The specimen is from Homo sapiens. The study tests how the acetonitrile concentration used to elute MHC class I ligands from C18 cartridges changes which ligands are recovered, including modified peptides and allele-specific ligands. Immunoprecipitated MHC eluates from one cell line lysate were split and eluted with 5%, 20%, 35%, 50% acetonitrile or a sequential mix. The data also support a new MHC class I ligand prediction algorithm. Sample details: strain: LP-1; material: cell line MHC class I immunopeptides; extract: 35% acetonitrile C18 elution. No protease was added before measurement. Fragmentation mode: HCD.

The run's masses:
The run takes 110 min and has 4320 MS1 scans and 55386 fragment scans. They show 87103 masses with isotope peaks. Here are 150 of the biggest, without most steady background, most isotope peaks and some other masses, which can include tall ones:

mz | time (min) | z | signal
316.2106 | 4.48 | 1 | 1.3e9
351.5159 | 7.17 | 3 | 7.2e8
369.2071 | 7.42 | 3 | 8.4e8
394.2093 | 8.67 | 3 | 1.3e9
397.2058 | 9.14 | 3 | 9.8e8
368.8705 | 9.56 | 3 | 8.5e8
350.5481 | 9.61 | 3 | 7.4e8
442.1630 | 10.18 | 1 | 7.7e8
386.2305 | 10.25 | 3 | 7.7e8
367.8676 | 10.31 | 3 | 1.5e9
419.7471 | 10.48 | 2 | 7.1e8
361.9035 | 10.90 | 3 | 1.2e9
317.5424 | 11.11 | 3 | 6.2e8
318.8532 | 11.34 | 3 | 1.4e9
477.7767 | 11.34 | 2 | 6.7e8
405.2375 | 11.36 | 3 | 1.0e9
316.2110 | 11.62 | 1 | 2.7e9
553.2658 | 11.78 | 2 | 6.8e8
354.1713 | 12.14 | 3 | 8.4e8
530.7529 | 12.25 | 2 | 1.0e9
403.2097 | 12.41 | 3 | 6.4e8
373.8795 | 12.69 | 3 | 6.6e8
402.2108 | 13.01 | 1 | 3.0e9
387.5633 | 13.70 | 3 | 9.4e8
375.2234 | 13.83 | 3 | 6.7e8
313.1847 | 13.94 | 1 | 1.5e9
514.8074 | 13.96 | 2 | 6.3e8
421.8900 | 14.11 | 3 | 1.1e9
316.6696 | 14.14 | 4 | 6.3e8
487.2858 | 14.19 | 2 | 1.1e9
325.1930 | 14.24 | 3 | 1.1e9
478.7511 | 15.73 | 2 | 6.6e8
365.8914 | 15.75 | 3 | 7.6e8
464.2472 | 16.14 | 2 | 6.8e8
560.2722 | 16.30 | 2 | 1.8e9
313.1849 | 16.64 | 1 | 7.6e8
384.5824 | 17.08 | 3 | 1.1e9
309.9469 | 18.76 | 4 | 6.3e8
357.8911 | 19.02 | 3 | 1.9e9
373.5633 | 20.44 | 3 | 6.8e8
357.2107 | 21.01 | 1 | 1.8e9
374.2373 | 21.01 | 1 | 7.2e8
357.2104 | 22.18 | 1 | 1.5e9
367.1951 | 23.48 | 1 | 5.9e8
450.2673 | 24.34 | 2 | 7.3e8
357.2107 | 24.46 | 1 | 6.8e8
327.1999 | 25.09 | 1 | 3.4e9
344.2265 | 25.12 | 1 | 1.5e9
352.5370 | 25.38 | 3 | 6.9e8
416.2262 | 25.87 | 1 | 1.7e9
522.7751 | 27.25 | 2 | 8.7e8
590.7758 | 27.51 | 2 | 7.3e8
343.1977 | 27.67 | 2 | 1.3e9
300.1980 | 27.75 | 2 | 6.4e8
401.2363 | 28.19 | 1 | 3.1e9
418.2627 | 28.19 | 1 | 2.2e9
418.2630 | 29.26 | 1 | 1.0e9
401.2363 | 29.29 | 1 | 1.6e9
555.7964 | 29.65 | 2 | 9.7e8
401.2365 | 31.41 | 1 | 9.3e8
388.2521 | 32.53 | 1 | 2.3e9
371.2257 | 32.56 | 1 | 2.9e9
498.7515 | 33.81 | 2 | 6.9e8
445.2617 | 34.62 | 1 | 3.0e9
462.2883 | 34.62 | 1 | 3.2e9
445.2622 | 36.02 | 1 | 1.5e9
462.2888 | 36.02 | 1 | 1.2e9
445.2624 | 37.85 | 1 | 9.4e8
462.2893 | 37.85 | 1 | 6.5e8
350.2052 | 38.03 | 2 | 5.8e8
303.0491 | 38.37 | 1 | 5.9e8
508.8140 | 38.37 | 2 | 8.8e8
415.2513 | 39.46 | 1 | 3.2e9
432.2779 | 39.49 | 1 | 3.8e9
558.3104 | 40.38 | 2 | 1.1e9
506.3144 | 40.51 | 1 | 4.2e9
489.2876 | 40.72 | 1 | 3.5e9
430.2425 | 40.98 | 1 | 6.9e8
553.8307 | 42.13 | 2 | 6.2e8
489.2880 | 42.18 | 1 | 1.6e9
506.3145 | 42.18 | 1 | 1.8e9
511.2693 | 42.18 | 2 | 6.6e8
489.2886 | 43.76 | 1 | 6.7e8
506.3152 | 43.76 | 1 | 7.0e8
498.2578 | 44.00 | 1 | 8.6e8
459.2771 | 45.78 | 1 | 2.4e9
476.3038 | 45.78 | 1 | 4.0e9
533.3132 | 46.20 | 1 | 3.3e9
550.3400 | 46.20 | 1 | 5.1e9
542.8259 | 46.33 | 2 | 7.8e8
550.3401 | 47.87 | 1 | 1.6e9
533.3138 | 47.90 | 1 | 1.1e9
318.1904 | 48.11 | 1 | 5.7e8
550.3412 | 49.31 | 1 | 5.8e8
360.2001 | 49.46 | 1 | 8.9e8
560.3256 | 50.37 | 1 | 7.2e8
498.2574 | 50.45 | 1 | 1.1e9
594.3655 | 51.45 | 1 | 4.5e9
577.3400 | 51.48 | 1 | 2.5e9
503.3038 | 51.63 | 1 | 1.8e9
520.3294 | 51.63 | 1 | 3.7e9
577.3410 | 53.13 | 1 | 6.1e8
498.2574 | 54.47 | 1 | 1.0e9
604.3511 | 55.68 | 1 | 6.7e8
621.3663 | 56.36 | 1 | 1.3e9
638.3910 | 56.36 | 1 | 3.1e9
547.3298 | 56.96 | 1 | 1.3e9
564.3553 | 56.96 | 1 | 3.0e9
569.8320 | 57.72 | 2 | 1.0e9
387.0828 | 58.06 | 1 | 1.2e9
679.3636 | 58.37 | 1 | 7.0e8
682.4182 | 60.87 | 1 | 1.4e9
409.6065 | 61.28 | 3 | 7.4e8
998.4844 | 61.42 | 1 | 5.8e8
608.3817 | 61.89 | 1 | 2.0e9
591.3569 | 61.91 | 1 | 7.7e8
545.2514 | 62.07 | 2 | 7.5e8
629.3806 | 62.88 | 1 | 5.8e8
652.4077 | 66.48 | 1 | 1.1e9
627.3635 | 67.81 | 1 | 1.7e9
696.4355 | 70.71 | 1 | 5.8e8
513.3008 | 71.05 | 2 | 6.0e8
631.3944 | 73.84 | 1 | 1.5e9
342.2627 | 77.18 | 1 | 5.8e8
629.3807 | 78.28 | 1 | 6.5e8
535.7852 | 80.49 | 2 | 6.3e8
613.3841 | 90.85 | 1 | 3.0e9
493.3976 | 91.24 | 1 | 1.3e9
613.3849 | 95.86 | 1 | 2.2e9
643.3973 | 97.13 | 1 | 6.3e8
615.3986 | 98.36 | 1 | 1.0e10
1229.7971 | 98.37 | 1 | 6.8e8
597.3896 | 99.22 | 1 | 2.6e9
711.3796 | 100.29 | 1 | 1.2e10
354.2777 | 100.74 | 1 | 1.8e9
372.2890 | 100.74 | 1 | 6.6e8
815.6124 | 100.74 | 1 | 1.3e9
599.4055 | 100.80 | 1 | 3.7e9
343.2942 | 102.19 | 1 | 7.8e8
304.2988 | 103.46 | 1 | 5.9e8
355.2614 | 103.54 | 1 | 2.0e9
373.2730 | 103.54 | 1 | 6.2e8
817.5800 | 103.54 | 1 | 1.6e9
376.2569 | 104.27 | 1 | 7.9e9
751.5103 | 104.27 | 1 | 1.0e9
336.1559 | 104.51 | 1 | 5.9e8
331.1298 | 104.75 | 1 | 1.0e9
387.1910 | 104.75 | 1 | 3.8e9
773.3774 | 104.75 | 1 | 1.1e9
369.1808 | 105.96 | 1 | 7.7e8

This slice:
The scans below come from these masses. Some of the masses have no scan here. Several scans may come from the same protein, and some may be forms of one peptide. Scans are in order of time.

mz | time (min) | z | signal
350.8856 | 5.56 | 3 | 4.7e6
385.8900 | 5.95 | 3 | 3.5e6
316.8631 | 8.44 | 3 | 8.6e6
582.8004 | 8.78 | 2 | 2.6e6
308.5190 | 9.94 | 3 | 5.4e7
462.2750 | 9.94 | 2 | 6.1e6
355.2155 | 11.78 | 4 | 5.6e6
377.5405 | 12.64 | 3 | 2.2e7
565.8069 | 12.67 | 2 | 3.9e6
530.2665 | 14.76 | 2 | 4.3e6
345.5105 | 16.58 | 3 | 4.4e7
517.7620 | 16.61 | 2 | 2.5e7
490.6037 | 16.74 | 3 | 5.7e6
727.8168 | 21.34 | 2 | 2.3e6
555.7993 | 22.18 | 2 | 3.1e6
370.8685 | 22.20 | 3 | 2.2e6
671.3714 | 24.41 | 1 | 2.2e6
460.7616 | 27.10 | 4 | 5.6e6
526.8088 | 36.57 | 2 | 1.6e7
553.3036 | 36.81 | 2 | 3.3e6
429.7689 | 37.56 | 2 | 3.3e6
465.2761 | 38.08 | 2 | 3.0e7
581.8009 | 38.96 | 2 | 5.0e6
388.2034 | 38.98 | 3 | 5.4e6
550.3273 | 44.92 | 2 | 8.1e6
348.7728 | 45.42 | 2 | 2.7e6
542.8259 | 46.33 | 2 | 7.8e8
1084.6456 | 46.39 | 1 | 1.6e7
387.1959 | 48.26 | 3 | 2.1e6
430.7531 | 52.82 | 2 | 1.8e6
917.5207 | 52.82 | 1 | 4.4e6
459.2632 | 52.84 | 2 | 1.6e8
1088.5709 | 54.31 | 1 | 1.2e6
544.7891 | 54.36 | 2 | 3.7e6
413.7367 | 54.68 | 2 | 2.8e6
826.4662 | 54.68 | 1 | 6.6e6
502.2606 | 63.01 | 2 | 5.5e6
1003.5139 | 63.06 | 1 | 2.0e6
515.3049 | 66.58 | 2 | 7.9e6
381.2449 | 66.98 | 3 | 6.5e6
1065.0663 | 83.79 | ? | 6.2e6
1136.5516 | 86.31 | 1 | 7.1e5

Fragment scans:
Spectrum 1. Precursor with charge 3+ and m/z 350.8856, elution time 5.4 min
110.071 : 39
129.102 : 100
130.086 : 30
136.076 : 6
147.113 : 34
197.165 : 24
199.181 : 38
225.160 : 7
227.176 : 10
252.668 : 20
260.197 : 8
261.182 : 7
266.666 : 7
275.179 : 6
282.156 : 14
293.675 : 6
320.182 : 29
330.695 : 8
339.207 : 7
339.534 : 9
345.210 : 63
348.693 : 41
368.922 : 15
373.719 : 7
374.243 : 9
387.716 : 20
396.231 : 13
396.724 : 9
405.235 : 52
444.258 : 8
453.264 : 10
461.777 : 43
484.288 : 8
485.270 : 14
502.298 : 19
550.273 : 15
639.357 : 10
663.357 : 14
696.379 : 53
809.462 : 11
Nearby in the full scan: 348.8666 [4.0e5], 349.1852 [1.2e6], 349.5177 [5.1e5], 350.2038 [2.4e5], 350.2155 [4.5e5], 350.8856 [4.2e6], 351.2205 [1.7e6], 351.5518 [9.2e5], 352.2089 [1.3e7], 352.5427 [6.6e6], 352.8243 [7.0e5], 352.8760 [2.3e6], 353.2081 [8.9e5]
Ions assigned: 110.071 [imm. H], 129.102 [y1-H2O], 130.086 [y1-NH3], 147.113 [y1], 199.181 [internal-LL-CO], 225.160 [b2-NH3], 227.176 [internal-LL], 260.197 [y2], 266.666 [b5-NH3++], 275.179 [b5++], 320.182 [y5++], 330.695 [b6-NH3++], 339.207 [b6++], 345.210 [parent-NH3+++], 348.693 [y6++], 374.243 [y3], 387.716 [b7-NH3++], 396.231 [b7++], 396.724 [y7-NH3++], 405.235 [y7++], 444.258 [b8-NH3++], 453.264 [y8-NH3++], 461.777 [y8++], 484.288 [y4-H2O], 485.270 [y4-NH3], 502.298 [y4], 639.357 [y5], 696.379 [y6], 809.462 [y7]
Putative peptide: KLLGHQNLK (prob. 99%)
From: Hyaluronan mediated motility receptor (HMMR, O75330)

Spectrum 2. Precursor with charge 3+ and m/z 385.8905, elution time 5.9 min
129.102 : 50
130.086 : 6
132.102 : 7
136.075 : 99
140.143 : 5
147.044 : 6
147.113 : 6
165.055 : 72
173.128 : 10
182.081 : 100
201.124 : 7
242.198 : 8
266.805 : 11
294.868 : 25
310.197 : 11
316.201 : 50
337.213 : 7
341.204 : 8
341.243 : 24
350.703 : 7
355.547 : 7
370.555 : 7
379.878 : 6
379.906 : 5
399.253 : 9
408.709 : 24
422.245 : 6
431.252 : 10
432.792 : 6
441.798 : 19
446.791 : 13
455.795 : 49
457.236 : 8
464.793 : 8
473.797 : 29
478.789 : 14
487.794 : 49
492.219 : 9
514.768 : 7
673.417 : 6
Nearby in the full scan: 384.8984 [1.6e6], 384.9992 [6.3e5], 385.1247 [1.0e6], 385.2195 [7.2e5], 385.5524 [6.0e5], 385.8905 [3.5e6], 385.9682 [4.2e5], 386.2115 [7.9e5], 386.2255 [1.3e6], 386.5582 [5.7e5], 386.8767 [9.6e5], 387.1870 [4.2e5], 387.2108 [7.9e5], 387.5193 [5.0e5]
Ions assigned: 136.075 [imm. Y], 182.081 [y1], 242.198 [a2], 337.213 [b5++], 422.245 [b7-H2O++], 431.252 [b7++], 478.789 [b8-H2O++], 487.794 [b8++], 673.417 [b5]
Putative peptide: RIM(+15.99)KKTSLY (prob. 90%)
From: Centrin-1 (CETN1, Q12798) (or a close relative)

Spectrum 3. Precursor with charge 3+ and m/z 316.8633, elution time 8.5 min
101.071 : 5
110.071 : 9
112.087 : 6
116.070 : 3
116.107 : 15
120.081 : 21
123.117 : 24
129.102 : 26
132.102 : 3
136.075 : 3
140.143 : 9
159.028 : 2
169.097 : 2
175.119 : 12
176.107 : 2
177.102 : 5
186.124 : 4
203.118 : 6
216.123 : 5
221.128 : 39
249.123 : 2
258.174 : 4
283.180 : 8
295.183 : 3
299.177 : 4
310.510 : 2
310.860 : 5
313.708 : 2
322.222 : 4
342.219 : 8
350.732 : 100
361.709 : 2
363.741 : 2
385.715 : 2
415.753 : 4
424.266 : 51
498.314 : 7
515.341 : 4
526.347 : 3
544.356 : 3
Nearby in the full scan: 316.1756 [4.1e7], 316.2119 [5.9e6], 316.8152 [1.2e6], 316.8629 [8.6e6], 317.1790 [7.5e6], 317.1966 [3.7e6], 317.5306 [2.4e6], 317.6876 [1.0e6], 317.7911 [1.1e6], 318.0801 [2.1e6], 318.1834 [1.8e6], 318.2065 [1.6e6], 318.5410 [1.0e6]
Ions assigned: 112.087 [imm. R-NH3], 120.081 [imm. F], 175.119 [y1], 186.124 [internal-GK], 221.128 [a2], 249.123 [b2], 258.174 [y4++], 283.180 [y7+++], 310.860 [parent-H2O+++], 313.708 [y5-NH3++], 322.222 [y5++], 342.219 [y6-NH3++], 350.732 [y6++], 415.753 [y7-NH3++], 424.266 [y7++], 498.314 [y4-NH3], 515.341 [y4]
Putative peptide: TFGKALRR (prob. 99%)
From: Leucine-rich repeats and immunoglobulin-like domains protein 3 (LRIG3, Q6UXM1)

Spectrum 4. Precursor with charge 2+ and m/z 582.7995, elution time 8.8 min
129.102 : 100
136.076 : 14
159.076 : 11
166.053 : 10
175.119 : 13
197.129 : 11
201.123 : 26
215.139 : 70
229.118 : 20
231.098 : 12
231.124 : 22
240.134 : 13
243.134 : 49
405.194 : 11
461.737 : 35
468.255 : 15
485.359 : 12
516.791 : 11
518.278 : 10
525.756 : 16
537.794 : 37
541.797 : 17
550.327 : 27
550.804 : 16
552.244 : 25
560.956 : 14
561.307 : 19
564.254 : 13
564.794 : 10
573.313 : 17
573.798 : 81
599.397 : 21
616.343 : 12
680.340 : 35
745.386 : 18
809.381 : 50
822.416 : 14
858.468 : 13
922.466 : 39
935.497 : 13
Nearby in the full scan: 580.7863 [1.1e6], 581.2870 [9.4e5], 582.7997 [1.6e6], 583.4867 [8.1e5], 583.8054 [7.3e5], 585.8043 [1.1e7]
Ions assigned: 166.053 [y1], 215.139 [a2], 231.098 [y2-CH4SO], 243.134 [b2], 405.194 [y6++], 461.737 [y7++], 518.278 [y8++], 550.804 [parent-CH4SO++], 552.244 [y4], 573.798 [parent-H2O++], 616.343 [y5-CH4SO], 680.340 [y5], 745.386 [y6-CH4SO], 809.381 [y6], 858.468 [y7-CH4SO], 922.466 [y7]
Putative peptide: EIIEKTREM(+15.99) (prob. 99%)
From: Protein PALS1 (PALS1, Q8N3R9)

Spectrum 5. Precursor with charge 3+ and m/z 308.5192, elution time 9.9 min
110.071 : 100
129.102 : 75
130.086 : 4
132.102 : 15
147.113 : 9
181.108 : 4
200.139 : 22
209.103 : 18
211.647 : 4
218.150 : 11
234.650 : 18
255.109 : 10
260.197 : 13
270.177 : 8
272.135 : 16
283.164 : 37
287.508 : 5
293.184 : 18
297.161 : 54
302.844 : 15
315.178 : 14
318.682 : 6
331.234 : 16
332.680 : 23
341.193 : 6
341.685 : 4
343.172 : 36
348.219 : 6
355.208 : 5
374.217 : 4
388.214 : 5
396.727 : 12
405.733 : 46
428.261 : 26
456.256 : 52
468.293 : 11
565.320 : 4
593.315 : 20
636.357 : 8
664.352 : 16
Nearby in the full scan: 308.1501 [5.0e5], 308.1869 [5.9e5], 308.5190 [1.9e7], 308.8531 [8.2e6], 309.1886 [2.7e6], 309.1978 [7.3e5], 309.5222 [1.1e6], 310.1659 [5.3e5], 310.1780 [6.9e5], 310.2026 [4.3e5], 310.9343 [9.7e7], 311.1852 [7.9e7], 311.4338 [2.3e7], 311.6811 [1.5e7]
Ions assigned: 110.071 [imm. H], 132.102 [y1], 181.108 [internal-HA-CO], 200.139 [internal-AK], 209.103 [internal-HA], 234.650 [y4++], 255.109 [b2-NH3], 260.197 [y2], 270.177 [y7+++], 272.135 [b2], 297.161 [b5++], 302.844 [parent-NH3+++], 315.178 [a3], 331.234 [y3], 332.680 [b6++], 343.172 [b3], 388.214 [b7-NH3++], 396.727 [b7++], 428.261 [a4], 456.256 [b4], 468.293 [y4], 565.320 [a5], 593.315 [b5], 636.357 [a6], 664.352 [b6]
Putative peptide: DRALHAKL (prob. 99%)
From: Breast cancer anti-estrogen resistance protein 1 (BCAR1, P56945)

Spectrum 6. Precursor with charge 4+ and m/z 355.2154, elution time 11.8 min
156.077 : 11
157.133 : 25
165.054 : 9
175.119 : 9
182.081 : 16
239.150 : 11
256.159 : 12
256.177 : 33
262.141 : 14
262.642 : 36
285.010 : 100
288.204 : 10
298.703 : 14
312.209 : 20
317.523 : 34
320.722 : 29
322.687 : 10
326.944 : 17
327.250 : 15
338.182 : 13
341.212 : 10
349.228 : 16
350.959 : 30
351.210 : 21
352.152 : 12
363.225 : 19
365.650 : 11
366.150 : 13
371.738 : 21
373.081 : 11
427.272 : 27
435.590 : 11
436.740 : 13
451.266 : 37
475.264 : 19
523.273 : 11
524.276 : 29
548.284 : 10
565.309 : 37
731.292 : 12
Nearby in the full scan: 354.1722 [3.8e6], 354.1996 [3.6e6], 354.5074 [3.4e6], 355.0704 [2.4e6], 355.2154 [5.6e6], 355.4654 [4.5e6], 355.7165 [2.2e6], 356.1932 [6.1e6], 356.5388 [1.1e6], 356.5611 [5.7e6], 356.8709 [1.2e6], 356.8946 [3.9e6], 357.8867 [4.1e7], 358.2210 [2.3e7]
Ions assigned: 256.159 [b4++], 288.204 [y2], 350.959 [parent-NH3++++], 351.210 [parent-NH3++++ M+1], 363.225 [b6++], 427.272 [b7++], 451.266 [y3], 548.284 [y4-NH3], 565.309 [y4]
Putative peptide: RPRTITKNYRL (prob. 99%)
From: NBAS subunit of NRZ tethering complex (NBAS, A2RRP1)

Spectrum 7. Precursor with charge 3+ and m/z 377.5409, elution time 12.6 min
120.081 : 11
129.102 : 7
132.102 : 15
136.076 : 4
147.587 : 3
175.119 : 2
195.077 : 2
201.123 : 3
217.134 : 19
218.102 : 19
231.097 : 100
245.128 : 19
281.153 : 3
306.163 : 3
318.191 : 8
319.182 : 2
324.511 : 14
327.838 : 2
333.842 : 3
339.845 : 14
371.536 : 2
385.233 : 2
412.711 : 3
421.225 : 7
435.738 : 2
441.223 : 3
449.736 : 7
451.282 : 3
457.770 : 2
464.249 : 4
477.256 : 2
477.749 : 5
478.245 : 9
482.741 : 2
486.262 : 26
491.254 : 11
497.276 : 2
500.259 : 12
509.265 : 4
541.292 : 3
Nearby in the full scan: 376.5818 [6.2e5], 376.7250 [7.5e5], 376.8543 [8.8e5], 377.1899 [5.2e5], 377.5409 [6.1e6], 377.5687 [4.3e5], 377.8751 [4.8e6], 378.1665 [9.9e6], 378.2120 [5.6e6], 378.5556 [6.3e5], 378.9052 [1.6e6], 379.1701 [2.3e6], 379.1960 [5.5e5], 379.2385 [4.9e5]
Ions assigned: 132.102 [y1], 136.076 [imm. Y], 147.587 [b2++], 281.153 [y5++], 371.536 [parent-H2O+++], 412.711 [b6-NH3++], 421.225 [b6++], 441.223 [b7-NH3++], 449.736 [b7++], 491.254 [b8-H2O++], 497.276 [y8++], 500.259 [b8++]
Putative peptide: HRLYRDGTL (prob. 99%)
From: Protein angel homolog 1 (ANGEL1, Q9UNK9)

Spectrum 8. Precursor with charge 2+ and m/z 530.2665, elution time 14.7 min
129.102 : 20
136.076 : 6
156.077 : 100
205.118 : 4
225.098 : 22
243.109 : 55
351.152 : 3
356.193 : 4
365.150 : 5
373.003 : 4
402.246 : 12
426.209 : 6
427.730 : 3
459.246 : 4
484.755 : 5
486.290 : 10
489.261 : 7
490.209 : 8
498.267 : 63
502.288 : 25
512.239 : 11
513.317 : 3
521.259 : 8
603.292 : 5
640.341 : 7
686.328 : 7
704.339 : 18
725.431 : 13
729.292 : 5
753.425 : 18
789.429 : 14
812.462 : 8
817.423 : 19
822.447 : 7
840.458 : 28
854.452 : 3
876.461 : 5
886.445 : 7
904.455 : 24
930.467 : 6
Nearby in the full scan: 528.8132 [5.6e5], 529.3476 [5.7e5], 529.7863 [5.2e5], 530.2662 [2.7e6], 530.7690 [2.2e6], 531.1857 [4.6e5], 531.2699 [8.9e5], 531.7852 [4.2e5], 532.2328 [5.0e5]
Ions assigned: 156.077 [y1], 225.098 [y2-H2O], 243.109 [y2], 356.193 [y3], 426.209 [b4-CH4SO], 490.209 [b4], 498.267 [parent-CH4SO++], 521.259 [parent-H2O++], 603.292 [b5], 640.341 [b6-CH4SO], 686.328 [b6-H2O], 704.339 [b6], 753.425 [b7-CH4SO], 789.429 [a7], 817.423 [b7], 840.458 [b8-CH4SO], 876.461 [a8], 886.445 [b8-H2O], 904.455 [b8]
Putative peptide: RM(+15.99)ADLTISH (prob. 99%)
From: Lysine-specific demethylase 6B (KDM6B, O15054)

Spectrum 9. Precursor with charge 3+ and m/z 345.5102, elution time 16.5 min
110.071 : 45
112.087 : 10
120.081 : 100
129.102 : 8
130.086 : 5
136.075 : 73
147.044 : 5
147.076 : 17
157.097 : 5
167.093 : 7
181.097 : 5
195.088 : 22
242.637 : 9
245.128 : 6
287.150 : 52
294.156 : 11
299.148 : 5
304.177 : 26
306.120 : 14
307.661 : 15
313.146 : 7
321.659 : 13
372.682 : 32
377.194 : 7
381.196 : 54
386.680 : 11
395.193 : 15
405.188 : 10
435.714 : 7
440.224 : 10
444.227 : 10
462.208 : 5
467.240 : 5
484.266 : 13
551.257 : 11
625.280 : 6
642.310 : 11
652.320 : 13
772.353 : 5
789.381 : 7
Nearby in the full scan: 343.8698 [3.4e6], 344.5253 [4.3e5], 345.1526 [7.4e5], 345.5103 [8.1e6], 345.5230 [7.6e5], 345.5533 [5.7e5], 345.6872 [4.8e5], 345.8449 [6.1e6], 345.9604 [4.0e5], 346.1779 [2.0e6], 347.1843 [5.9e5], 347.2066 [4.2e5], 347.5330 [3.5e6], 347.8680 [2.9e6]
Ions assigned: 110.071 [imm. H], 112.087 [imm. R-NH3], 120.081 [imm. F], 129.102 [internal-VG-CO], 136.075 [imm. Y], 147.076 [y2], 157.097 [internal-VG], 167.093 [internal-GH-CO], 195.088 [internal-GH], 287.150 [b2-NH3], 294.156 [internal-GHV], 304.177 [b2], 386.680 [b6-NH3++], 395.193 [b6++], 440.224 [y5], 444.227 [y8++], 467.240 [b3], 551.257 [y6-NH3], 652.320 [b5], 772.353 [b6-NH3], 789.381 [b6]
Putative peptide: FRYQGHVGA (prob. 99%)
From: Proteasome subunit beta type-10 (PSMB10, P40306)

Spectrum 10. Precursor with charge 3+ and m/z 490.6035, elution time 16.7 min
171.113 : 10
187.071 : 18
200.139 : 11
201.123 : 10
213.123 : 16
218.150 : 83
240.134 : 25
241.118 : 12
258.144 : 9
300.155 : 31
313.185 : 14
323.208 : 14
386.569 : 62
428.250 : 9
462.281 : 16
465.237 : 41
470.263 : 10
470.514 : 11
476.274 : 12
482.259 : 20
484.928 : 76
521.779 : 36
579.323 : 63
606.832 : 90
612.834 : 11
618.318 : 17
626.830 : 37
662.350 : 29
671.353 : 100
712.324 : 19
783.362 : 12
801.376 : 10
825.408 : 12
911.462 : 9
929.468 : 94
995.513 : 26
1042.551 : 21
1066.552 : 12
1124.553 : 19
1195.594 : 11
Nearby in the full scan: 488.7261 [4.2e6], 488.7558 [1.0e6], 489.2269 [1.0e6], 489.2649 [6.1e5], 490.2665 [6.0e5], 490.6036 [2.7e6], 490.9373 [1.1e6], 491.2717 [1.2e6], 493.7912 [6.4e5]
Ions assigned: 171.113 [internal-GI], 187.071 [internal-EG], 200.139 [y2-H2O], 201.123 [y2-NH3], 218.150 [y2], 240.134 [b2-H2O], 241.118 [b2-NH3], 258.144 [b2], 300.155 [internal-EGI], 428.250 [b4], 465.237 [y8++], 484.928 [parent-NH3+++], 521.779 [y9++], 606.832 [y11++], 618.318 [b11-NH3++], 626.830 [b11++], 662.350 [b12++], 671.353 [y12++], 712.324 [internal-PERAEE], 911.462 [y8-H2O], 929.468 [y8], 1042.551 [y9]
Putative peptide: KEGILPERAEEAK (prob. 99%)
From: Alpha-endosulfine (ENSA, O43768)

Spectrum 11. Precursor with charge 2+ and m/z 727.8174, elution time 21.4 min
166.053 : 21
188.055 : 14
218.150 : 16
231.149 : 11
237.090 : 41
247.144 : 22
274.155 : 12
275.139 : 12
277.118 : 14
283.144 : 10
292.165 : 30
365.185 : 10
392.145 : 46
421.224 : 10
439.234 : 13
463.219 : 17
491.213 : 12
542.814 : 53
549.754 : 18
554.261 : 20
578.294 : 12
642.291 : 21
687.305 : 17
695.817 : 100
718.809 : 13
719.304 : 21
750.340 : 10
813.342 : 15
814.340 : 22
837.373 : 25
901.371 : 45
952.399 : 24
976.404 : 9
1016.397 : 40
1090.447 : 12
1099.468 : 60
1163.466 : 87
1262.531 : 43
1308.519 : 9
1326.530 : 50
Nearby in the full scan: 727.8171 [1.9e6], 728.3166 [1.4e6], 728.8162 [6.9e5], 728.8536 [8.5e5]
Ions assigned: 218.150 [y2], 274.155 [b2-H2O], 275.139 [b2-NH3], 292.165 [b2], 365.185 [y3], 421.224 [b3-H2O], 439.234 [b3], 554.261 [b4], 578.294 [y5-CH4SO], 642.291 [y5], 695.817 [parent-CH4SO++], 718.809 [parent-H2O++], 719.304 [parent-NH3++], 750.340 [y7-CH4SO], 813.342 [b7], 814.340 [y7], 837.373 [y8-CH4SO], 901.371 [y8], 952.399 [y9-CH4SO], 976.404 [b8], 1016.397 [y9], 1090.447 [b9], 1099.468 [y10-CH4SO], 1163.466 [y10], 1262.531 [y11-CH4SO], 1308.519 [b11], 1326.530 [y11]
Putative peptide: KYFDSGDYNM(+15.99)AK (prob. 99%)
From: Alpha-endosulfine (ENSA, O43768) (or a close relative)

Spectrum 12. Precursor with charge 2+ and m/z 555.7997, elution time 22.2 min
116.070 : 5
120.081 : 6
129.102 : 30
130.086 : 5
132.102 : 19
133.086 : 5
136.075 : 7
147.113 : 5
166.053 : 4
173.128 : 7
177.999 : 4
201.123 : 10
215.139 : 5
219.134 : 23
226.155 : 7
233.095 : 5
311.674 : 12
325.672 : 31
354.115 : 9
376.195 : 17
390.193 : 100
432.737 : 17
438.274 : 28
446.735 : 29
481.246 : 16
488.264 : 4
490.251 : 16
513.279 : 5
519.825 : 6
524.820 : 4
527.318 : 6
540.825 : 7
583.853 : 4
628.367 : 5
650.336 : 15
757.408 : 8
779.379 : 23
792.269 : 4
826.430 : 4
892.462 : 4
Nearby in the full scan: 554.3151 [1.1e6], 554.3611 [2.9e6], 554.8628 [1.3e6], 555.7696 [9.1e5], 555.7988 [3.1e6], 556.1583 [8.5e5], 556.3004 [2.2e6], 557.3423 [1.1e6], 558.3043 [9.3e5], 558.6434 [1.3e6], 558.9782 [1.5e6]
Ions assigned: 132.102 [y1], 201.123 [y2-H2O], 219.134 [y2], 325.672 [b6++], 390.193 [b7++], 446.735 [b8++], 481.246 [b9-H2O++], 490.251 [b9++], 513.279 [b5], 650.336 [b6], 779.379 [b7], 892.462 [b8]
Putative peptide: SPRTAHEISL (prob. 99%)
From: Nuclear receptor corepressor 1 (NCOR1, O75376)

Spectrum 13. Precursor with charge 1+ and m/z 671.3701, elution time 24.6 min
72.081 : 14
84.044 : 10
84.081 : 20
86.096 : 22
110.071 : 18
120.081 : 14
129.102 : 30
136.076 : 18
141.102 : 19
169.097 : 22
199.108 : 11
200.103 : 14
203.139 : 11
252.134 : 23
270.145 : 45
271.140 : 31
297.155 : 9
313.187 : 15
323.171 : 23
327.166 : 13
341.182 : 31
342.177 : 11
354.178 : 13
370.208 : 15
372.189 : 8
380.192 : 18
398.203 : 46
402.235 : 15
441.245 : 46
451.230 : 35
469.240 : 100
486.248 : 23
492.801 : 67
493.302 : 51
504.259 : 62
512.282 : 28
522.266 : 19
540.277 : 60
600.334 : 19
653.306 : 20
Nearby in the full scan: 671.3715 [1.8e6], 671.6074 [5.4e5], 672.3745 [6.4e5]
Ions assigned: 86.096 [imm. L/I], 141.102 [a2], 169.097 [b2], 199.108 [internal-PT], 200.103 [internal-AGA], 203.139 [y2], 270.145 [b3], 271.140 [internal-AGAA], 313.187 [y4-H2O], 323.171 [b4-H2O], 327.166 [internal-PTAG], 341.182 [b4], 370.208 [a5], 380.192 [b5-H2O], 398.203 [b5], 402.235 [y5], 441.245 [a6], 451.230 [b6-H2O], 469.240 [b6], 512.282 [a7], 522.266 [b7-H2O], 540.277 [b7], 600.334 [y7]
Putative peptide: APTAGAAL (prob. 99%)
From: Angiopoietin-related protein 4 (ANGPTL4, Q9BY76)

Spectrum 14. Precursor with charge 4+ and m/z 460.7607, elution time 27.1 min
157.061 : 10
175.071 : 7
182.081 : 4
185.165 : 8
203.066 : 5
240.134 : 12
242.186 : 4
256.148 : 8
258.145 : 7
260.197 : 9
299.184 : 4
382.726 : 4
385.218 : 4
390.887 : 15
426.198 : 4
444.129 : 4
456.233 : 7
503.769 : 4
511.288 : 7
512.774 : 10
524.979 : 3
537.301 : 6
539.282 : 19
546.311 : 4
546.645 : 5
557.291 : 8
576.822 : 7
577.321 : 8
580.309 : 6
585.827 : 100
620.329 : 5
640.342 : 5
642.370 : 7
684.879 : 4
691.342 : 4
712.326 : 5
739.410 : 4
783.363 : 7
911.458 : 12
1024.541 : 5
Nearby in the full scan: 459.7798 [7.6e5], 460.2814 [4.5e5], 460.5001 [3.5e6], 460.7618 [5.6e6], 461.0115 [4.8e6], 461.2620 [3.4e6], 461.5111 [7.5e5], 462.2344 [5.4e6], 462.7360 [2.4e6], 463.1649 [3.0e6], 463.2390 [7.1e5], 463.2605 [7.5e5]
Ions assigned: 240.134 [b2-H2O], 242.186 [y2-H2O], 258.145 [b2], 260.197 [y2], 390.887 [y10+++], 426.198 [b4-H2O], 537.301 [y9++], 539.282 [b5-H2O], 557.291 [b5], 576.822 [y10-H2O++], 577.321 [y10-H2O++ M+1], 585.827 [y10++], 642.370 [y11++], 712.326 [internal-PERAEE]
Putative peptide: EKEGILPERAEEAKLK (prob. 90%)
From: Alpha-endosulfine (ENSA, O43768)

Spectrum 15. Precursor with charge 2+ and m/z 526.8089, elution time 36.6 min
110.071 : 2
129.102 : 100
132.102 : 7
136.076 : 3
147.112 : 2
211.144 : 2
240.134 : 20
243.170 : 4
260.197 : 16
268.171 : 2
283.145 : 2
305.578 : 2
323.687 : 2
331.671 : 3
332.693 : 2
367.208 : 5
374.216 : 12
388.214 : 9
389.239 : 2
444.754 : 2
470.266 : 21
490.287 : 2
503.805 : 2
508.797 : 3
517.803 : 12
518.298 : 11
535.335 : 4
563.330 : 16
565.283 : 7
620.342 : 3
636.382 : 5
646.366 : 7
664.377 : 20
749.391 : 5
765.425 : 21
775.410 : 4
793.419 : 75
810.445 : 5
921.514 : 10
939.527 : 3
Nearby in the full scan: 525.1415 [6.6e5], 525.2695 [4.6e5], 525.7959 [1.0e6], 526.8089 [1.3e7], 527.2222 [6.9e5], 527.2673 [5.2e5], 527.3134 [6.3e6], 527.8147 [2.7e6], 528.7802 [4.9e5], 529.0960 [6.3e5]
Ions assigned: 132.102 [y1], 243.170 [y2-NH3], 260.197 [y2], 323.687 [b6-H2O++], 332.693 [b6++], 367.208 [b3], 389.239 [y3], 490.287 [y4], 517.803 [parent-H2O++], 518.298 [parent-NH3++], 535.335 [a5], 563.330 [b5], 636.382 [a6], 646.366 [b6-H2O], 664.377 [b6], 765.425 [a7], 775.410 [b7-H2O], 793.419 [b7], 921.514 [b8]
Putative peptide: (-17.03)-QVRPVTEKL (prob. 99%)
From: V-type proton ATPase catalytic subunit A (ATP6V1A, P38606)

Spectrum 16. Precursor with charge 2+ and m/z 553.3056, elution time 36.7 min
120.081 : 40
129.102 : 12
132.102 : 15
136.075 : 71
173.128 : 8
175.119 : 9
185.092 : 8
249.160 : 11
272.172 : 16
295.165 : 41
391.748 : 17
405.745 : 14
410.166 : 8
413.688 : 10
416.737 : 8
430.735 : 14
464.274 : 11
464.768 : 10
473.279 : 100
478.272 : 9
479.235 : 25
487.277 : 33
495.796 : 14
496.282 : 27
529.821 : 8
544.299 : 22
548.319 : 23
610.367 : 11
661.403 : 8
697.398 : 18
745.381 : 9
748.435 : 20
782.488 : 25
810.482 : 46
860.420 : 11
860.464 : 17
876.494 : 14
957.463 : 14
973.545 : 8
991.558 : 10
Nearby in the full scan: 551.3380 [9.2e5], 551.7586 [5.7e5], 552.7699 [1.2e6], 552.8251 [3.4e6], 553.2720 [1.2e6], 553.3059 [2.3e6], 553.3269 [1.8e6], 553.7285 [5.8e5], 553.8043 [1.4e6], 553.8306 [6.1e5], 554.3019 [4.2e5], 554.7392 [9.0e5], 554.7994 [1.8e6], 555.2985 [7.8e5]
Ions assigned: 136.075 [imm. Y], 175.119 [y1], 272.172 [y2], 544.299 [parent-H2O++], 548.319 [y4], 661.403 [y5], 748.435 [y6], 876.494 [y7]
Putative peptide: QTQSIYIPR (prob. 99%)
From: V-type proton ATPase catalytic subunit A (ATP6V1A, P38606)

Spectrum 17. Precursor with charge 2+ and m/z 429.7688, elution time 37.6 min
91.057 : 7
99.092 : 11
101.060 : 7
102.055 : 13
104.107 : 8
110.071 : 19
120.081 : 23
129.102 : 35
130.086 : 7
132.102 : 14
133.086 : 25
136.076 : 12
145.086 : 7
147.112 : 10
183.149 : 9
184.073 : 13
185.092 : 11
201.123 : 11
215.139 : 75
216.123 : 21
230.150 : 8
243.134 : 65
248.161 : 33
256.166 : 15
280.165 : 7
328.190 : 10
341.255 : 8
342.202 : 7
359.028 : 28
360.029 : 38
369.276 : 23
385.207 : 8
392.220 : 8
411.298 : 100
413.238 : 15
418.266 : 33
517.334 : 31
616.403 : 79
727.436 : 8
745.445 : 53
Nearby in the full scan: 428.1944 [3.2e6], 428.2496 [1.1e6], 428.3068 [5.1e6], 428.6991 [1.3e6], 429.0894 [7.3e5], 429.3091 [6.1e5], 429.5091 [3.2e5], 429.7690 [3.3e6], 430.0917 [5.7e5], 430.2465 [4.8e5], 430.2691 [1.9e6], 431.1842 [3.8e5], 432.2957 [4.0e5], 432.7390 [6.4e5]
Ions assigned: 102.055 [a1], 129.102 [y1-H2O], 130.086 [y1-NH3], 147.112 [y1], 201.123 [y4-NH3++], 215.139 [a2], 230.150 [y2-H2O], 243.134 [b2], 248.161 [y2], 256.166 [internal-VVG], 342.202 [b3], 418.266 [y4], 517.334 [y5], 616.403 [y6]
Putative peptide: ELVVGLTK (prob. 60%) / LEVVGLTK (prob. 30%)
Two adjacent residues could be the other way round.
From: Integrin alpha-E (ITGAE, P38570), if the peptide is right

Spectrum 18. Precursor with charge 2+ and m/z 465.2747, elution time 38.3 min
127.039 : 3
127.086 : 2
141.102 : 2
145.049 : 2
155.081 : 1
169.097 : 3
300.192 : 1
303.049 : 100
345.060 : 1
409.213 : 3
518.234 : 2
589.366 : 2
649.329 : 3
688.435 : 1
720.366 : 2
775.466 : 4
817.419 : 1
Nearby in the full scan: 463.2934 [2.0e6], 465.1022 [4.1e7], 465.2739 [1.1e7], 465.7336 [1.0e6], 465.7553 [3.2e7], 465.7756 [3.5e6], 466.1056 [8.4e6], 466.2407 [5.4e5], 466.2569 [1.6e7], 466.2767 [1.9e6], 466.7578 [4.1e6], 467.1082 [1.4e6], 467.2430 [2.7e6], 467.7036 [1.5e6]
Ions assigned: 127.086 [a2], 155.081 [b2], 589.366 [y5], 688.435 [y6], 775.466 [y7]
Putative peptide: GPSVLRSTL (prob. 90%)
From: Nuclear receptor corepressor 1 (NCOR1, O75376)

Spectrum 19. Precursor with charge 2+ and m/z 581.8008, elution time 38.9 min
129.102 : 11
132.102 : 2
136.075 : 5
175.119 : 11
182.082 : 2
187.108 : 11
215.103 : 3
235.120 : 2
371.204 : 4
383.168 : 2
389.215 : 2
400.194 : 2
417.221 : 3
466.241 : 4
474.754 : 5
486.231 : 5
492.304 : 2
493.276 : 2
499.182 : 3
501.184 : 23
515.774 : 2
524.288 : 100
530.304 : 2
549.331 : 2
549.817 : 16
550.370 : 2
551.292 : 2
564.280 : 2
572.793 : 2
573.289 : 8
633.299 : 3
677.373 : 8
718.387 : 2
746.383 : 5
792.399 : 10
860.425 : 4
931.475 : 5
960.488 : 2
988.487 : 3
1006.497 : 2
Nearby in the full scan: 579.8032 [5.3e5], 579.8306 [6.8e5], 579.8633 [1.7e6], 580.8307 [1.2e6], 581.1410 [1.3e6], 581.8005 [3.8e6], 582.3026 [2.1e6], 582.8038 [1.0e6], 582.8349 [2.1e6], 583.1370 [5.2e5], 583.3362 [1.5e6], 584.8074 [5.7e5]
Ions assigned: 175.119 [y1], 187.108 [a2], 215.103 [b2], 371.204 [b3], 400.194 [y3-NH3], 417.221 [y3], 466.241 [y7-NH3++], 474.754 [y7++], 486.231 [b4], 515.774 [y8-NH3++], 524.288 [y8++], 530.304 [y4], 572.793 [parent-H2O++], 573.289 [parent-NH3++], 633.299 [b5], 677.373 [y5], 718.387 [a6], 746.383 [b6], 792.399 [y6], 860.425 [b7], 931.475 [y7-NH3], 960.488 [a8], 988.487 [b8]
Putative peptide: DVRDFINQR (prob. 99%)
From: Cadherin-6 (CDH6, P55285)

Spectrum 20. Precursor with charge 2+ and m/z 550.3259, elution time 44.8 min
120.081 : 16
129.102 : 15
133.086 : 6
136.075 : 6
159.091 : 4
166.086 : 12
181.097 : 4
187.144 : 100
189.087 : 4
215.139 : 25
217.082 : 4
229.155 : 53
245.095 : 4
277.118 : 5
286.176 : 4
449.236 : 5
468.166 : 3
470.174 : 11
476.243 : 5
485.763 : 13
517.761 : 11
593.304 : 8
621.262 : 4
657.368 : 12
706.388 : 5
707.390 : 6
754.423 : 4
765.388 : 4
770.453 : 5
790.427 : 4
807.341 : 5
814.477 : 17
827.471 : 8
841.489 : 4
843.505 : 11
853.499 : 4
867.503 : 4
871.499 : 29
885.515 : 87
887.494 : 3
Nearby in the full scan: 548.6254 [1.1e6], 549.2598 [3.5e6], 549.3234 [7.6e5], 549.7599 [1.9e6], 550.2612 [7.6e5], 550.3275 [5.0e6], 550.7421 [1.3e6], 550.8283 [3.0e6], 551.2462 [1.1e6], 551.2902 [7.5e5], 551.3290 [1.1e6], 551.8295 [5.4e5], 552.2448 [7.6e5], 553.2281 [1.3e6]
Ions assigned: 187.144 [a2], 215.139 [b2], 229.155 [y2], 286.176 [b3], 657.368 [b6], 770.453 [b7], 814.477 [y7], 843.505 [a8], 867.503 [y8-H2O], 871.499 [b8], 885.515 [y8]
Putative peptide: TIASQRLTPL (prob. 99%)
From: CD70 antigen (CD70, P32970)

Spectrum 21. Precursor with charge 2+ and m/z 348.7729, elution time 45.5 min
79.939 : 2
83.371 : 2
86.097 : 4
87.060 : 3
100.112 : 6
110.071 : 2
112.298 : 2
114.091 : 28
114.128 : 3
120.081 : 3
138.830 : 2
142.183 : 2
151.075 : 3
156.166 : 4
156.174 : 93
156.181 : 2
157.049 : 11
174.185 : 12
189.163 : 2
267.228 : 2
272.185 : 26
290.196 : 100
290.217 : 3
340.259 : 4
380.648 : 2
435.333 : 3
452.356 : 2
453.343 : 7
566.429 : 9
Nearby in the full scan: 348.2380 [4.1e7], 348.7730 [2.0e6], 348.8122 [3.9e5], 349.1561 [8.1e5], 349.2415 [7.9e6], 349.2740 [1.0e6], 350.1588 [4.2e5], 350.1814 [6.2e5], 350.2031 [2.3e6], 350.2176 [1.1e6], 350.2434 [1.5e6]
Ions assigned: none made
Putative peptide: no reliable match

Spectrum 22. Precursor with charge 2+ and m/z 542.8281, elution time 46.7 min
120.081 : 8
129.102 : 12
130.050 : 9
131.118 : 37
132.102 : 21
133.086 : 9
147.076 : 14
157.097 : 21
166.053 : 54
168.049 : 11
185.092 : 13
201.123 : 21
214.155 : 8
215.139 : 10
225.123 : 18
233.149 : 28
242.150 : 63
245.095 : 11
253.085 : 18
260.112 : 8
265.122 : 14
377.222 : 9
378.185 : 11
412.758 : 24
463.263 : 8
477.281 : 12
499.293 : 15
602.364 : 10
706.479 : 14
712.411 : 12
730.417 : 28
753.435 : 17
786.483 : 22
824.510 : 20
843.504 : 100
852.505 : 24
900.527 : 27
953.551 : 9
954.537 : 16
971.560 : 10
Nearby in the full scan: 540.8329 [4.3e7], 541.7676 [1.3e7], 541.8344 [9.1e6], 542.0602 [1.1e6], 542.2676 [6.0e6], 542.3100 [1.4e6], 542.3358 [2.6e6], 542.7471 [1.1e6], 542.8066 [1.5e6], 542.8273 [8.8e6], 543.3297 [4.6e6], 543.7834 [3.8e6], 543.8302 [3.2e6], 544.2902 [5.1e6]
Ions assigned: 132.102 [y1], 201.123 [internal-VT], 214.155 [a2], 215.139 [y2-H2O], 225.123 [b2-NH3], 233.149 [y2], 242.150 [b2], 377.222 [b6++], 477.281 [b8++], 602.364 [y5], 712.411 [y6-H2O], 730.417 [y6], 753.435 [b6], 824.510 [a7], 843.504 [y7], 852.505 [b7], 953.551 [b8], 954.537 [y8-NH3], 971.560 [y8]
Putative peptide: LQIQRNVTL (prob. 99%)
From: Insulin-induced gene 1 protein (INSIG1, O15503) (or a close relative)

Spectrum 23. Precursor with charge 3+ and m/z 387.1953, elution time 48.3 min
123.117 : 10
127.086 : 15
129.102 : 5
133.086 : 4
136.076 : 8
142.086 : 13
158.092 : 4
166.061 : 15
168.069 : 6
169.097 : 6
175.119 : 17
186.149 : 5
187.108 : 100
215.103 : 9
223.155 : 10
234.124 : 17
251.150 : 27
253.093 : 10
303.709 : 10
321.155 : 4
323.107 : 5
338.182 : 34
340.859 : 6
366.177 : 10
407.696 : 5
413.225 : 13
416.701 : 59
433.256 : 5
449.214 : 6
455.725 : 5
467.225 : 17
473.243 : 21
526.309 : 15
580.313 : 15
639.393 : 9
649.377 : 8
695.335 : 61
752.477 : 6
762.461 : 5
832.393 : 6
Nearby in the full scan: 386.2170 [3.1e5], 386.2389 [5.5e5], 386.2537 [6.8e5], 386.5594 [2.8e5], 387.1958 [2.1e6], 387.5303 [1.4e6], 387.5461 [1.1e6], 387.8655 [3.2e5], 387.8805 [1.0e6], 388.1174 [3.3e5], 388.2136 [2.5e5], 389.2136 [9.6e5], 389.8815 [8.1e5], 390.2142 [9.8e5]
Ions assigned: 136.076 [imm. Y], 158.092 [y1-NH3], 175.119 [y1], 187.108 [a2], 215.103 [b2], 223.155 [internal-LH-CO], 251.150 [internal-LH], 253.093 [internal-HD], 321.155 [y2-NH3], 338.182 [y2], 366.177 [internal-LHD], 407.696 [y6-H2O++], 416.701 [y6++], 449.214 [y3-H2O], 467.225 [y3], 473.243 [y7++], 580.313 [y4], 695.335 [y5], 832.393 [y6]
Putative peptide: DVLHDIEYR (prob. 99%)
From: START domain-containing protein 10 (STARD10, Q9Y365)
Likely interfering peptide: NFM(+15.99)LIITHR (3+, m/z 387.55): 413.225 [y3], 526.309 [y4], 639.393 [y5], 752.477 [y6]

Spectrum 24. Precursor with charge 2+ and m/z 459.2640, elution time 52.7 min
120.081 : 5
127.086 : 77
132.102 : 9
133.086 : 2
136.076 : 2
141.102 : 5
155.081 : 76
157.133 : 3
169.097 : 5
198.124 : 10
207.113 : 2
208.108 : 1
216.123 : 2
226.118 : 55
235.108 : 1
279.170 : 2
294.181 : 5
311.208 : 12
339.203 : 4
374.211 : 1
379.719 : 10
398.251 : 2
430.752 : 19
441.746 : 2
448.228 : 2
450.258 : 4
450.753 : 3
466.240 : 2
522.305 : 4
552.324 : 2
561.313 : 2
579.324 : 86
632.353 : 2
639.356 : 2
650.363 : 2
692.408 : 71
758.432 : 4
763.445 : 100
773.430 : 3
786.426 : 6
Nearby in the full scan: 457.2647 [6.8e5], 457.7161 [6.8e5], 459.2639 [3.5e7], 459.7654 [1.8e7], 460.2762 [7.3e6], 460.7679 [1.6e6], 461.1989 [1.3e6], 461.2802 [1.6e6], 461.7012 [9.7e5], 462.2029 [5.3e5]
Ions assigned: 120.081 [imm. F], 127.086 [a2], 132.102 [y1], 141.102 [internal-PA-CO], 155.081 [b2], 169.097 [internal-PA], 198.124 [a3], 207.113 [internal-SF-CO], 208.108 [b3-H2O], 226.118 [b3], 235.108 [internal-SF], 279.170 [y2], 311.208 [a4], 339.203 [b4], 398.251 [internal-ALGR], 430.752 [y8++], 448.228 [internal-GRSF], 450.258 [parent-H2O++], 450.753 [parent-NH3++], 522.305 [y4], 552.324 [b6], 561.313 [y5-H2O], 579.324 [y5], 639.356 [b7], 692.408 [y6], 758.432 [a8], 763.445 [y7], 786.426 [b8]
Putative peptide: GPALGRSFL (prob. 99%)
From: CD70 antigen (CD70, P32970)

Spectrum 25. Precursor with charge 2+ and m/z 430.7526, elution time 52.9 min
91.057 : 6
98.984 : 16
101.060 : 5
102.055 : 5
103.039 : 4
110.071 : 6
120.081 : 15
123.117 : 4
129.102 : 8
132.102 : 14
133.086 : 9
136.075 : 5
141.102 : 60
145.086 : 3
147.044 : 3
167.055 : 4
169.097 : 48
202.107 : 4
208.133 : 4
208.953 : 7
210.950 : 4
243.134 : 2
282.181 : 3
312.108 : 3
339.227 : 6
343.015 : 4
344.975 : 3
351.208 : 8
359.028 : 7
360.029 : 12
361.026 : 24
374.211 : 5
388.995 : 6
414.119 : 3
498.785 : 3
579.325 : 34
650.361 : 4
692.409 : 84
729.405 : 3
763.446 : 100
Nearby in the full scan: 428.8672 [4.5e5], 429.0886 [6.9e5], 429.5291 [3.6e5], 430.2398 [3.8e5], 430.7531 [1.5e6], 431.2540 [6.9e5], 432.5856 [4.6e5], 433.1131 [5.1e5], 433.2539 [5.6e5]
Compared with scan 24, this peptide measures about 57.02 Da lighter. The peaks in common include scan 24's y1, y5, y6 and y7. Shifted by that mass: scan 24's b3 to 169.097 (b2 here), b4 to 282.181 (b3 here), b8 to 729.405 (b7 here).
Ions assigned: 120.081 [imm. F], 132.102 [y1], 141.102 [a2], 169.097 [b2], 282.181 [b3], 579.325 [y5], 692.409 [y6], 729.405 [b7], 763.446 [y7]
Putative peptide: PALGRSFL (prob. 80%)
From: CD70 antigen (CD70, P32970), if the peptide is right

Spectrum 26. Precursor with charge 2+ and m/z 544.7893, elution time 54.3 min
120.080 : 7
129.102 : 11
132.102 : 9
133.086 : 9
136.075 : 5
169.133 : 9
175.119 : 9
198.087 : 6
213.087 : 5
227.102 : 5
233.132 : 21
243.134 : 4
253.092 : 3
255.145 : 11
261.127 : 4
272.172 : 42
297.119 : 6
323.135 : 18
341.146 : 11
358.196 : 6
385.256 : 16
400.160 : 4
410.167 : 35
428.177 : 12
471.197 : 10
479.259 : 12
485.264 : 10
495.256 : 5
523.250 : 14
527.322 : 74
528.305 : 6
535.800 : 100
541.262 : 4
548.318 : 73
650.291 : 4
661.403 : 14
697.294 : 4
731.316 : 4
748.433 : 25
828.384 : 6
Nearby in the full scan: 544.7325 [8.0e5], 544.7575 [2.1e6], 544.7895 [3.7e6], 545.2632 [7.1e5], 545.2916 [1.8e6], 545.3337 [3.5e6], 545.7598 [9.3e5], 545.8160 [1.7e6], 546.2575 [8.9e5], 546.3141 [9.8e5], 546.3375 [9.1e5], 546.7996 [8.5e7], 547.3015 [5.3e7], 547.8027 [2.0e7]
Compared with scan 16, this peptide measures about 17.03 Da lighter. Recurring here: scan 16's y1, y2, y4, y5 and y6.
Ions assigned: 136.075 [imm. Y], 175.119 [y1], 213.087 [b2], 255.145 [y2-NH3], 272.172 [y2], 323.135 [b3-H2O], 341.146 [b3], 385.256 [y3], 410.167 [b4-H2O], 428.177 [b4], 523.250 [b5-H2O], 541.262 [b5], 548.318 [y4], 661.403 [y5], 748.433 [y6]
Putative peptide: (-17.03)-QTQSIYIPR (prob. 99%)
From: V-type proton ATPase catalytic subunit A (ATP6V1A, P38606)

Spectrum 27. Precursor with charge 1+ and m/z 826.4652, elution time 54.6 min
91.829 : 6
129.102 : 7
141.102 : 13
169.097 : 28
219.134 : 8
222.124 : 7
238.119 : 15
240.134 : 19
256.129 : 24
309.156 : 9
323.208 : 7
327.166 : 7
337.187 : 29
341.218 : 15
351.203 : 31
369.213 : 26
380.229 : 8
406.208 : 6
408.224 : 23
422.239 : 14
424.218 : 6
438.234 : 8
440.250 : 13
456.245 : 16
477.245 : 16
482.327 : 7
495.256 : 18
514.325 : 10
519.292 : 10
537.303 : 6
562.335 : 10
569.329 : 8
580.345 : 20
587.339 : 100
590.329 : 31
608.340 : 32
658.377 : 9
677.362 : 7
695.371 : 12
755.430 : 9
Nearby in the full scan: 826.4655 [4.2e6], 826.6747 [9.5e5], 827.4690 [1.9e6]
Ions assigned: 141.102 [a2], 169.097 [b2], 219.134 [y2], 238.119 [internal-PAS-H2O], 240.134 [b3], 256.129 [internal-PAS], 327.166 [internal-APAS], 337.187 [b4], 369.213 [internal-PASI], 380.229 [a5], 408.224 [b5], 424.218 [internal-PAPAS], 456.245 [internal-PASIS], 477.245 [b6-H2O], 495.256 [b6], 537.303 [internal-PAPASI], 569.329 [y6-H2O], 580.345 [a7], 587.339 [y6], 590.329 [b7-H2O], 608.340 [b7], 658.377 [y7], 677.362 [b8-H2O], 695.371 [b8], 755.430 [y8]
Putative peptide: APAPASISL (prob. 95%) / APAPLSASI (prob. 5%)
Another sequence also explains some of the peaks.
From: tRNA endonuclease ANKZF1 (ANKZF1, Q9H8Y5)

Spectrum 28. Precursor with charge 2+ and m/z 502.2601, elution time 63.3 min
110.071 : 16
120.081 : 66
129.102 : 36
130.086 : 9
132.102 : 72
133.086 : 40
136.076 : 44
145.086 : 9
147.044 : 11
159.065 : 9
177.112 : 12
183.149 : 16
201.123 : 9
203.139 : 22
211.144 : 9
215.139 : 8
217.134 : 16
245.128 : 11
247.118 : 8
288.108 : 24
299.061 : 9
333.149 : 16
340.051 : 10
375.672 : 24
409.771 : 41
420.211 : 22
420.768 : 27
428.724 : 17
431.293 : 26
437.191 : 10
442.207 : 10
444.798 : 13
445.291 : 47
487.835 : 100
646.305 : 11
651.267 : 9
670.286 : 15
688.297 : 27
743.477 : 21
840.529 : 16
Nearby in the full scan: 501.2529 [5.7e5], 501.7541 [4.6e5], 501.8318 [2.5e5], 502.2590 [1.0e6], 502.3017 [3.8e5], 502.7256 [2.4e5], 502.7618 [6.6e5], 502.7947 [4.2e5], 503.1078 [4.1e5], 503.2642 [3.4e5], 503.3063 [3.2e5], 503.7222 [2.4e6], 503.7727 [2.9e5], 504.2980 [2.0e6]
Ions assigned: 132.102 [y1], 183.149 [a2], 203.139 [y2], 211.144 [b2], 670.286 [b6-H2O], 688.297 [b6]
Putative peptide: LPNDM(+15.99)TLAL (prob. 99%)
From: NBAS subunit of NRZ tethering complex (NBAS, A2RRP1)

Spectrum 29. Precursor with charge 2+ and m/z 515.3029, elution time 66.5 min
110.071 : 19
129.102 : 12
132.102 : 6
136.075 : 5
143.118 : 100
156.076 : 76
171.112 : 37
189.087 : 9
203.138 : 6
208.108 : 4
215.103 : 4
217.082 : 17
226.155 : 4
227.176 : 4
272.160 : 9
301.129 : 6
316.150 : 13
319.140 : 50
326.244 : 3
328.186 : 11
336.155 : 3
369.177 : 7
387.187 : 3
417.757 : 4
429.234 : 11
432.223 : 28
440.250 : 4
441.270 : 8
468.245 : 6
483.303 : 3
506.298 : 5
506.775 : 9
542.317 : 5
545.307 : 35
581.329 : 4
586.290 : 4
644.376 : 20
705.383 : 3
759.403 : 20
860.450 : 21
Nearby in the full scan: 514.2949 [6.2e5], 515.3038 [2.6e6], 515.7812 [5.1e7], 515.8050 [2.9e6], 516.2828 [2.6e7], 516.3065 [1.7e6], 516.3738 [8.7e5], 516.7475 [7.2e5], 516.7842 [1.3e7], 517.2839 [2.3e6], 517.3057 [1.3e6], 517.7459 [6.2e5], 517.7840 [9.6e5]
Ions assigned: 132.102 [y1], 203.138 [y2], 227.176 [b2], 326.244 [b3], 441.270 [b4], 506.298 [parent-H2O++], 542.317 [b5]
Putative peptide: ILVDTVWAL (prob. 90%)
Likely interfering peptide: GLTDVILYH (2+, m/z 515.78): 156.076 [y1], 171.112 [b2], 272.160 [b3], 319.140 [y2], 387.187 [b4], 432.223 [y3], 545.307 [y4], 644.376 [y5], 759.403 [y6], 860.450 [y7]

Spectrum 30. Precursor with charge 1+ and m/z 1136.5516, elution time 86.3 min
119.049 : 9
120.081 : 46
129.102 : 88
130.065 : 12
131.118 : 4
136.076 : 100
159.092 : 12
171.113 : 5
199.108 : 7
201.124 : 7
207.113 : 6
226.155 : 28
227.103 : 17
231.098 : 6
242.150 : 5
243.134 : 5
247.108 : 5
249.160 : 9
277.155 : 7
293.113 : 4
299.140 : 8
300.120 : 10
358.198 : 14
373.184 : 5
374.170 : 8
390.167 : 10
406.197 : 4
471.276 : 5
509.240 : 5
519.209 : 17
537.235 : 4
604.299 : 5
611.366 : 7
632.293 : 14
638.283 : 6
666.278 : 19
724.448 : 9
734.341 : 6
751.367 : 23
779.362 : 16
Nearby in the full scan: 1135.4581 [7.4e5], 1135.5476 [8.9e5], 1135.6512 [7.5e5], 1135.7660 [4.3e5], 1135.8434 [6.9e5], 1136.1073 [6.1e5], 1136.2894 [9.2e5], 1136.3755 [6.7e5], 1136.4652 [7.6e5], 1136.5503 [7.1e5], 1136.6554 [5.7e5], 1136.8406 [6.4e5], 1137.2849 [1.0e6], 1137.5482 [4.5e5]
Ions assigned: 120.081 [imm. F], 136.076 [imm. Y], 243.134 [y2-H2O], 358.198 [y3], 374.170 [b3], 390.167 [internal-PEY], 406.197 [internal-YEL], 509.240 [a4], 519.209 [internal-PEYE], 537.235 [b4], 632.293 [internal-PEYEL], 638.283 [a5], 666.278 [b5], 751.367 [a6], 779.362 [b6]
Putative peptide: FPEYELPEL (prob. 98%)
From: snRNA-activating protein complex subunit 3 (SNAPC3, Q92966)

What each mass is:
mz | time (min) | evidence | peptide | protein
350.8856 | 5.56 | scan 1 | KLLGHQNLK | HMMR
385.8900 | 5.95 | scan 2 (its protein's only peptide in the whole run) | RIM(+15.99)KKTSLY | CETN1 (or a close relative) (rests on one peptide)
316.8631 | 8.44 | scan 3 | TFGKALRR | LRIG3
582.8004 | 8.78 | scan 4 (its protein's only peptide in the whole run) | EIIEKTREM(+15.99) | PALS1 (rests on one peptide)
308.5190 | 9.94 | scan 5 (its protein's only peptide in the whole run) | DRALHAKL | BCAR1 (rests on one peptide)
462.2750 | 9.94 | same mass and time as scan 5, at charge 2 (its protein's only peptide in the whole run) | DRALHAKL | BCAR1 (rests on one peptide)
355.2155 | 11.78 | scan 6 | RPRTITKNYRL | NBAS
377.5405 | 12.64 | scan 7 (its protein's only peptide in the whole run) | HRLYRDGTL | ANGEL1 (rests on one peptide)
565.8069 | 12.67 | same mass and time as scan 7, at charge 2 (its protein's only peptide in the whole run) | HRLYRDGTL | ANGEL1 (rests on one peptide)
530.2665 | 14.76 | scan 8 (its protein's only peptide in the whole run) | RM(+15.99)ADLTISH | KDM6B (rests on one peptide)
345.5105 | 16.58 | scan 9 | FRYQGHVGA | PSMB10
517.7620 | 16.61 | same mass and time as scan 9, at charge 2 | FRYQGHVGA | PSMB10
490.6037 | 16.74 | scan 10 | KEGILPERAEEAK | ENSA
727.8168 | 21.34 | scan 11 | KYFDSGDYNM(+15.99)AK | ENSA (or a close relative)
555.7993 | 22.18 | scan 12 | SPRTAHEISL | NCOR1
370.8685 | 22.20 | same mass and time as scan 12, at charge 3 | SPRTAHEISL | NCOR1
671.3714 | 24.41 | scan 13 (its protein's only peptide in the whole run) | APTAGAAL | ANGPTL4 (rests on one peptide)
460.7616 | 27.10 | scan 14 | EKEGILPERAEEAKLK | ENSA
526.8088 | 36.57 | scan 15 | (-17.03)-QVRPVTEKL | ATP6V1A
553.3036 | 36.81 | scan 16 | QTQSIYIPR | ATP6V1A
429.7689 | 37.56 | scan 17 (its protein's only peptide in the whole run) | ELVVGLTK (uncertain) | ITGAE, if the peptide is right (rests on one peptide)
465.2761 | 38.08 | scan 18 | GPSVLRSTL | NCOR1
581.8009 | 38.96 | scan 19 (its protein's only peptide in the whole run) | DVRDFINQR | CDH6 (rests on one peptide)
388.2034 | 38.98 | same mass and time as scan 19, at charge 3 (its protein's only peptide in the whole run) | DVRDFINQR | CDH6 (rests on one peptide)
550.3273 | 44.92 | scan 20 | TIASQRLTPL | CD70
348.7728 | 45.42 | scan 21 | not assigned | -
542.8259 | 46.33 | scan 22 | LQIQRNVTL | INSIG1 (or a close relative)
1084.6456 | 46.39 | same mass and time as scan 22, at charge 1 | LQIQRNVTL | INSIG1 (or a close relative)
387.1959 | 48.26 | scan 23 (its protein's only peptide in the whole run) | DVLHDIEYR | STARD10 (rests on one peptide)
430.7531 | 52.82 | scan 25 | PALGRSFL (uncertain) | CD70, if the peptide is right
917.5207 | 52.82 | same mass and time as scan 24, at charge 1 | GPALGRSFL | CD70
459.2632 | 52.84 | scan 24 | GPALGRSFL | CD70
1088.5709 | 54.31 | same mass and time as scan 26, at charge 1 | (-17.03)-QTQSIYIPR | ATP6V1A
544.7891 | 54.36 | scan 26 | (-17.03)-QTQSIYIPR | ATP6V1A
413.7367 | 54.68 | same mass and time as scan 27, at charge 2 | APAPASISL | ANKZF1
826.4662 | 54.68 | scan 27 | APAPASISL | ANKZF1
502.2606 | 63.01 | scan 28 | LPNDM(+15.99)TLAL | NBAS
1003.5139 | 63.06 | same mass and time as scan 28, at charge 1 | LPNDM(+15.99)TLAL | NBAS
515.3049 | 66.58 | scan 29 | ILVDTVWAL | -
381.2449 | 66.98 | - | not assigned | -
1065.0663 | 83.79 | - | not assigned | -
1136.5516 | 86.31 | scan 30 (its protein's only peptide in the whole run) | FPEYELPEL | SNAPC3 (rests on one peptide)

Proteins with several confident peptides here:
- Scans 6 and 28: 2 peptides of NBAS subunit of NRZ tethering complex (NBAS, A2RRP1). These scans cover residues 508-518 and 1537-1545 of its 2371 residues.
- Scans 10, 11 and 14: 3 peptides of Alpha-endosulfine (ENSA, O43768). These scans cover residues 23-38 and 63-74 of its 121 residues. 1 of the peptides could also come from a close relative.
- Scans 12 and 18: 2 peptides of Nuclear receptor corepressor 1 (NCOR1, O75376). These scans cover residues 1234-1243 and 1455-1463 of its 2440 residues.
- Scans 15, 16 and 26: 2 peptides of V-type proton ATPase catalytic subunit A (ATP6V1A, P38606). These scans cover residues 112-120 and 213-221 of its 617 residues.
- Scans 20 and 24: 2 peptides of CD70 antigen (CD70, P32970). These scans cover residues 78-86 and 152-161 of its 193 residues. Scan 25 may belong here too.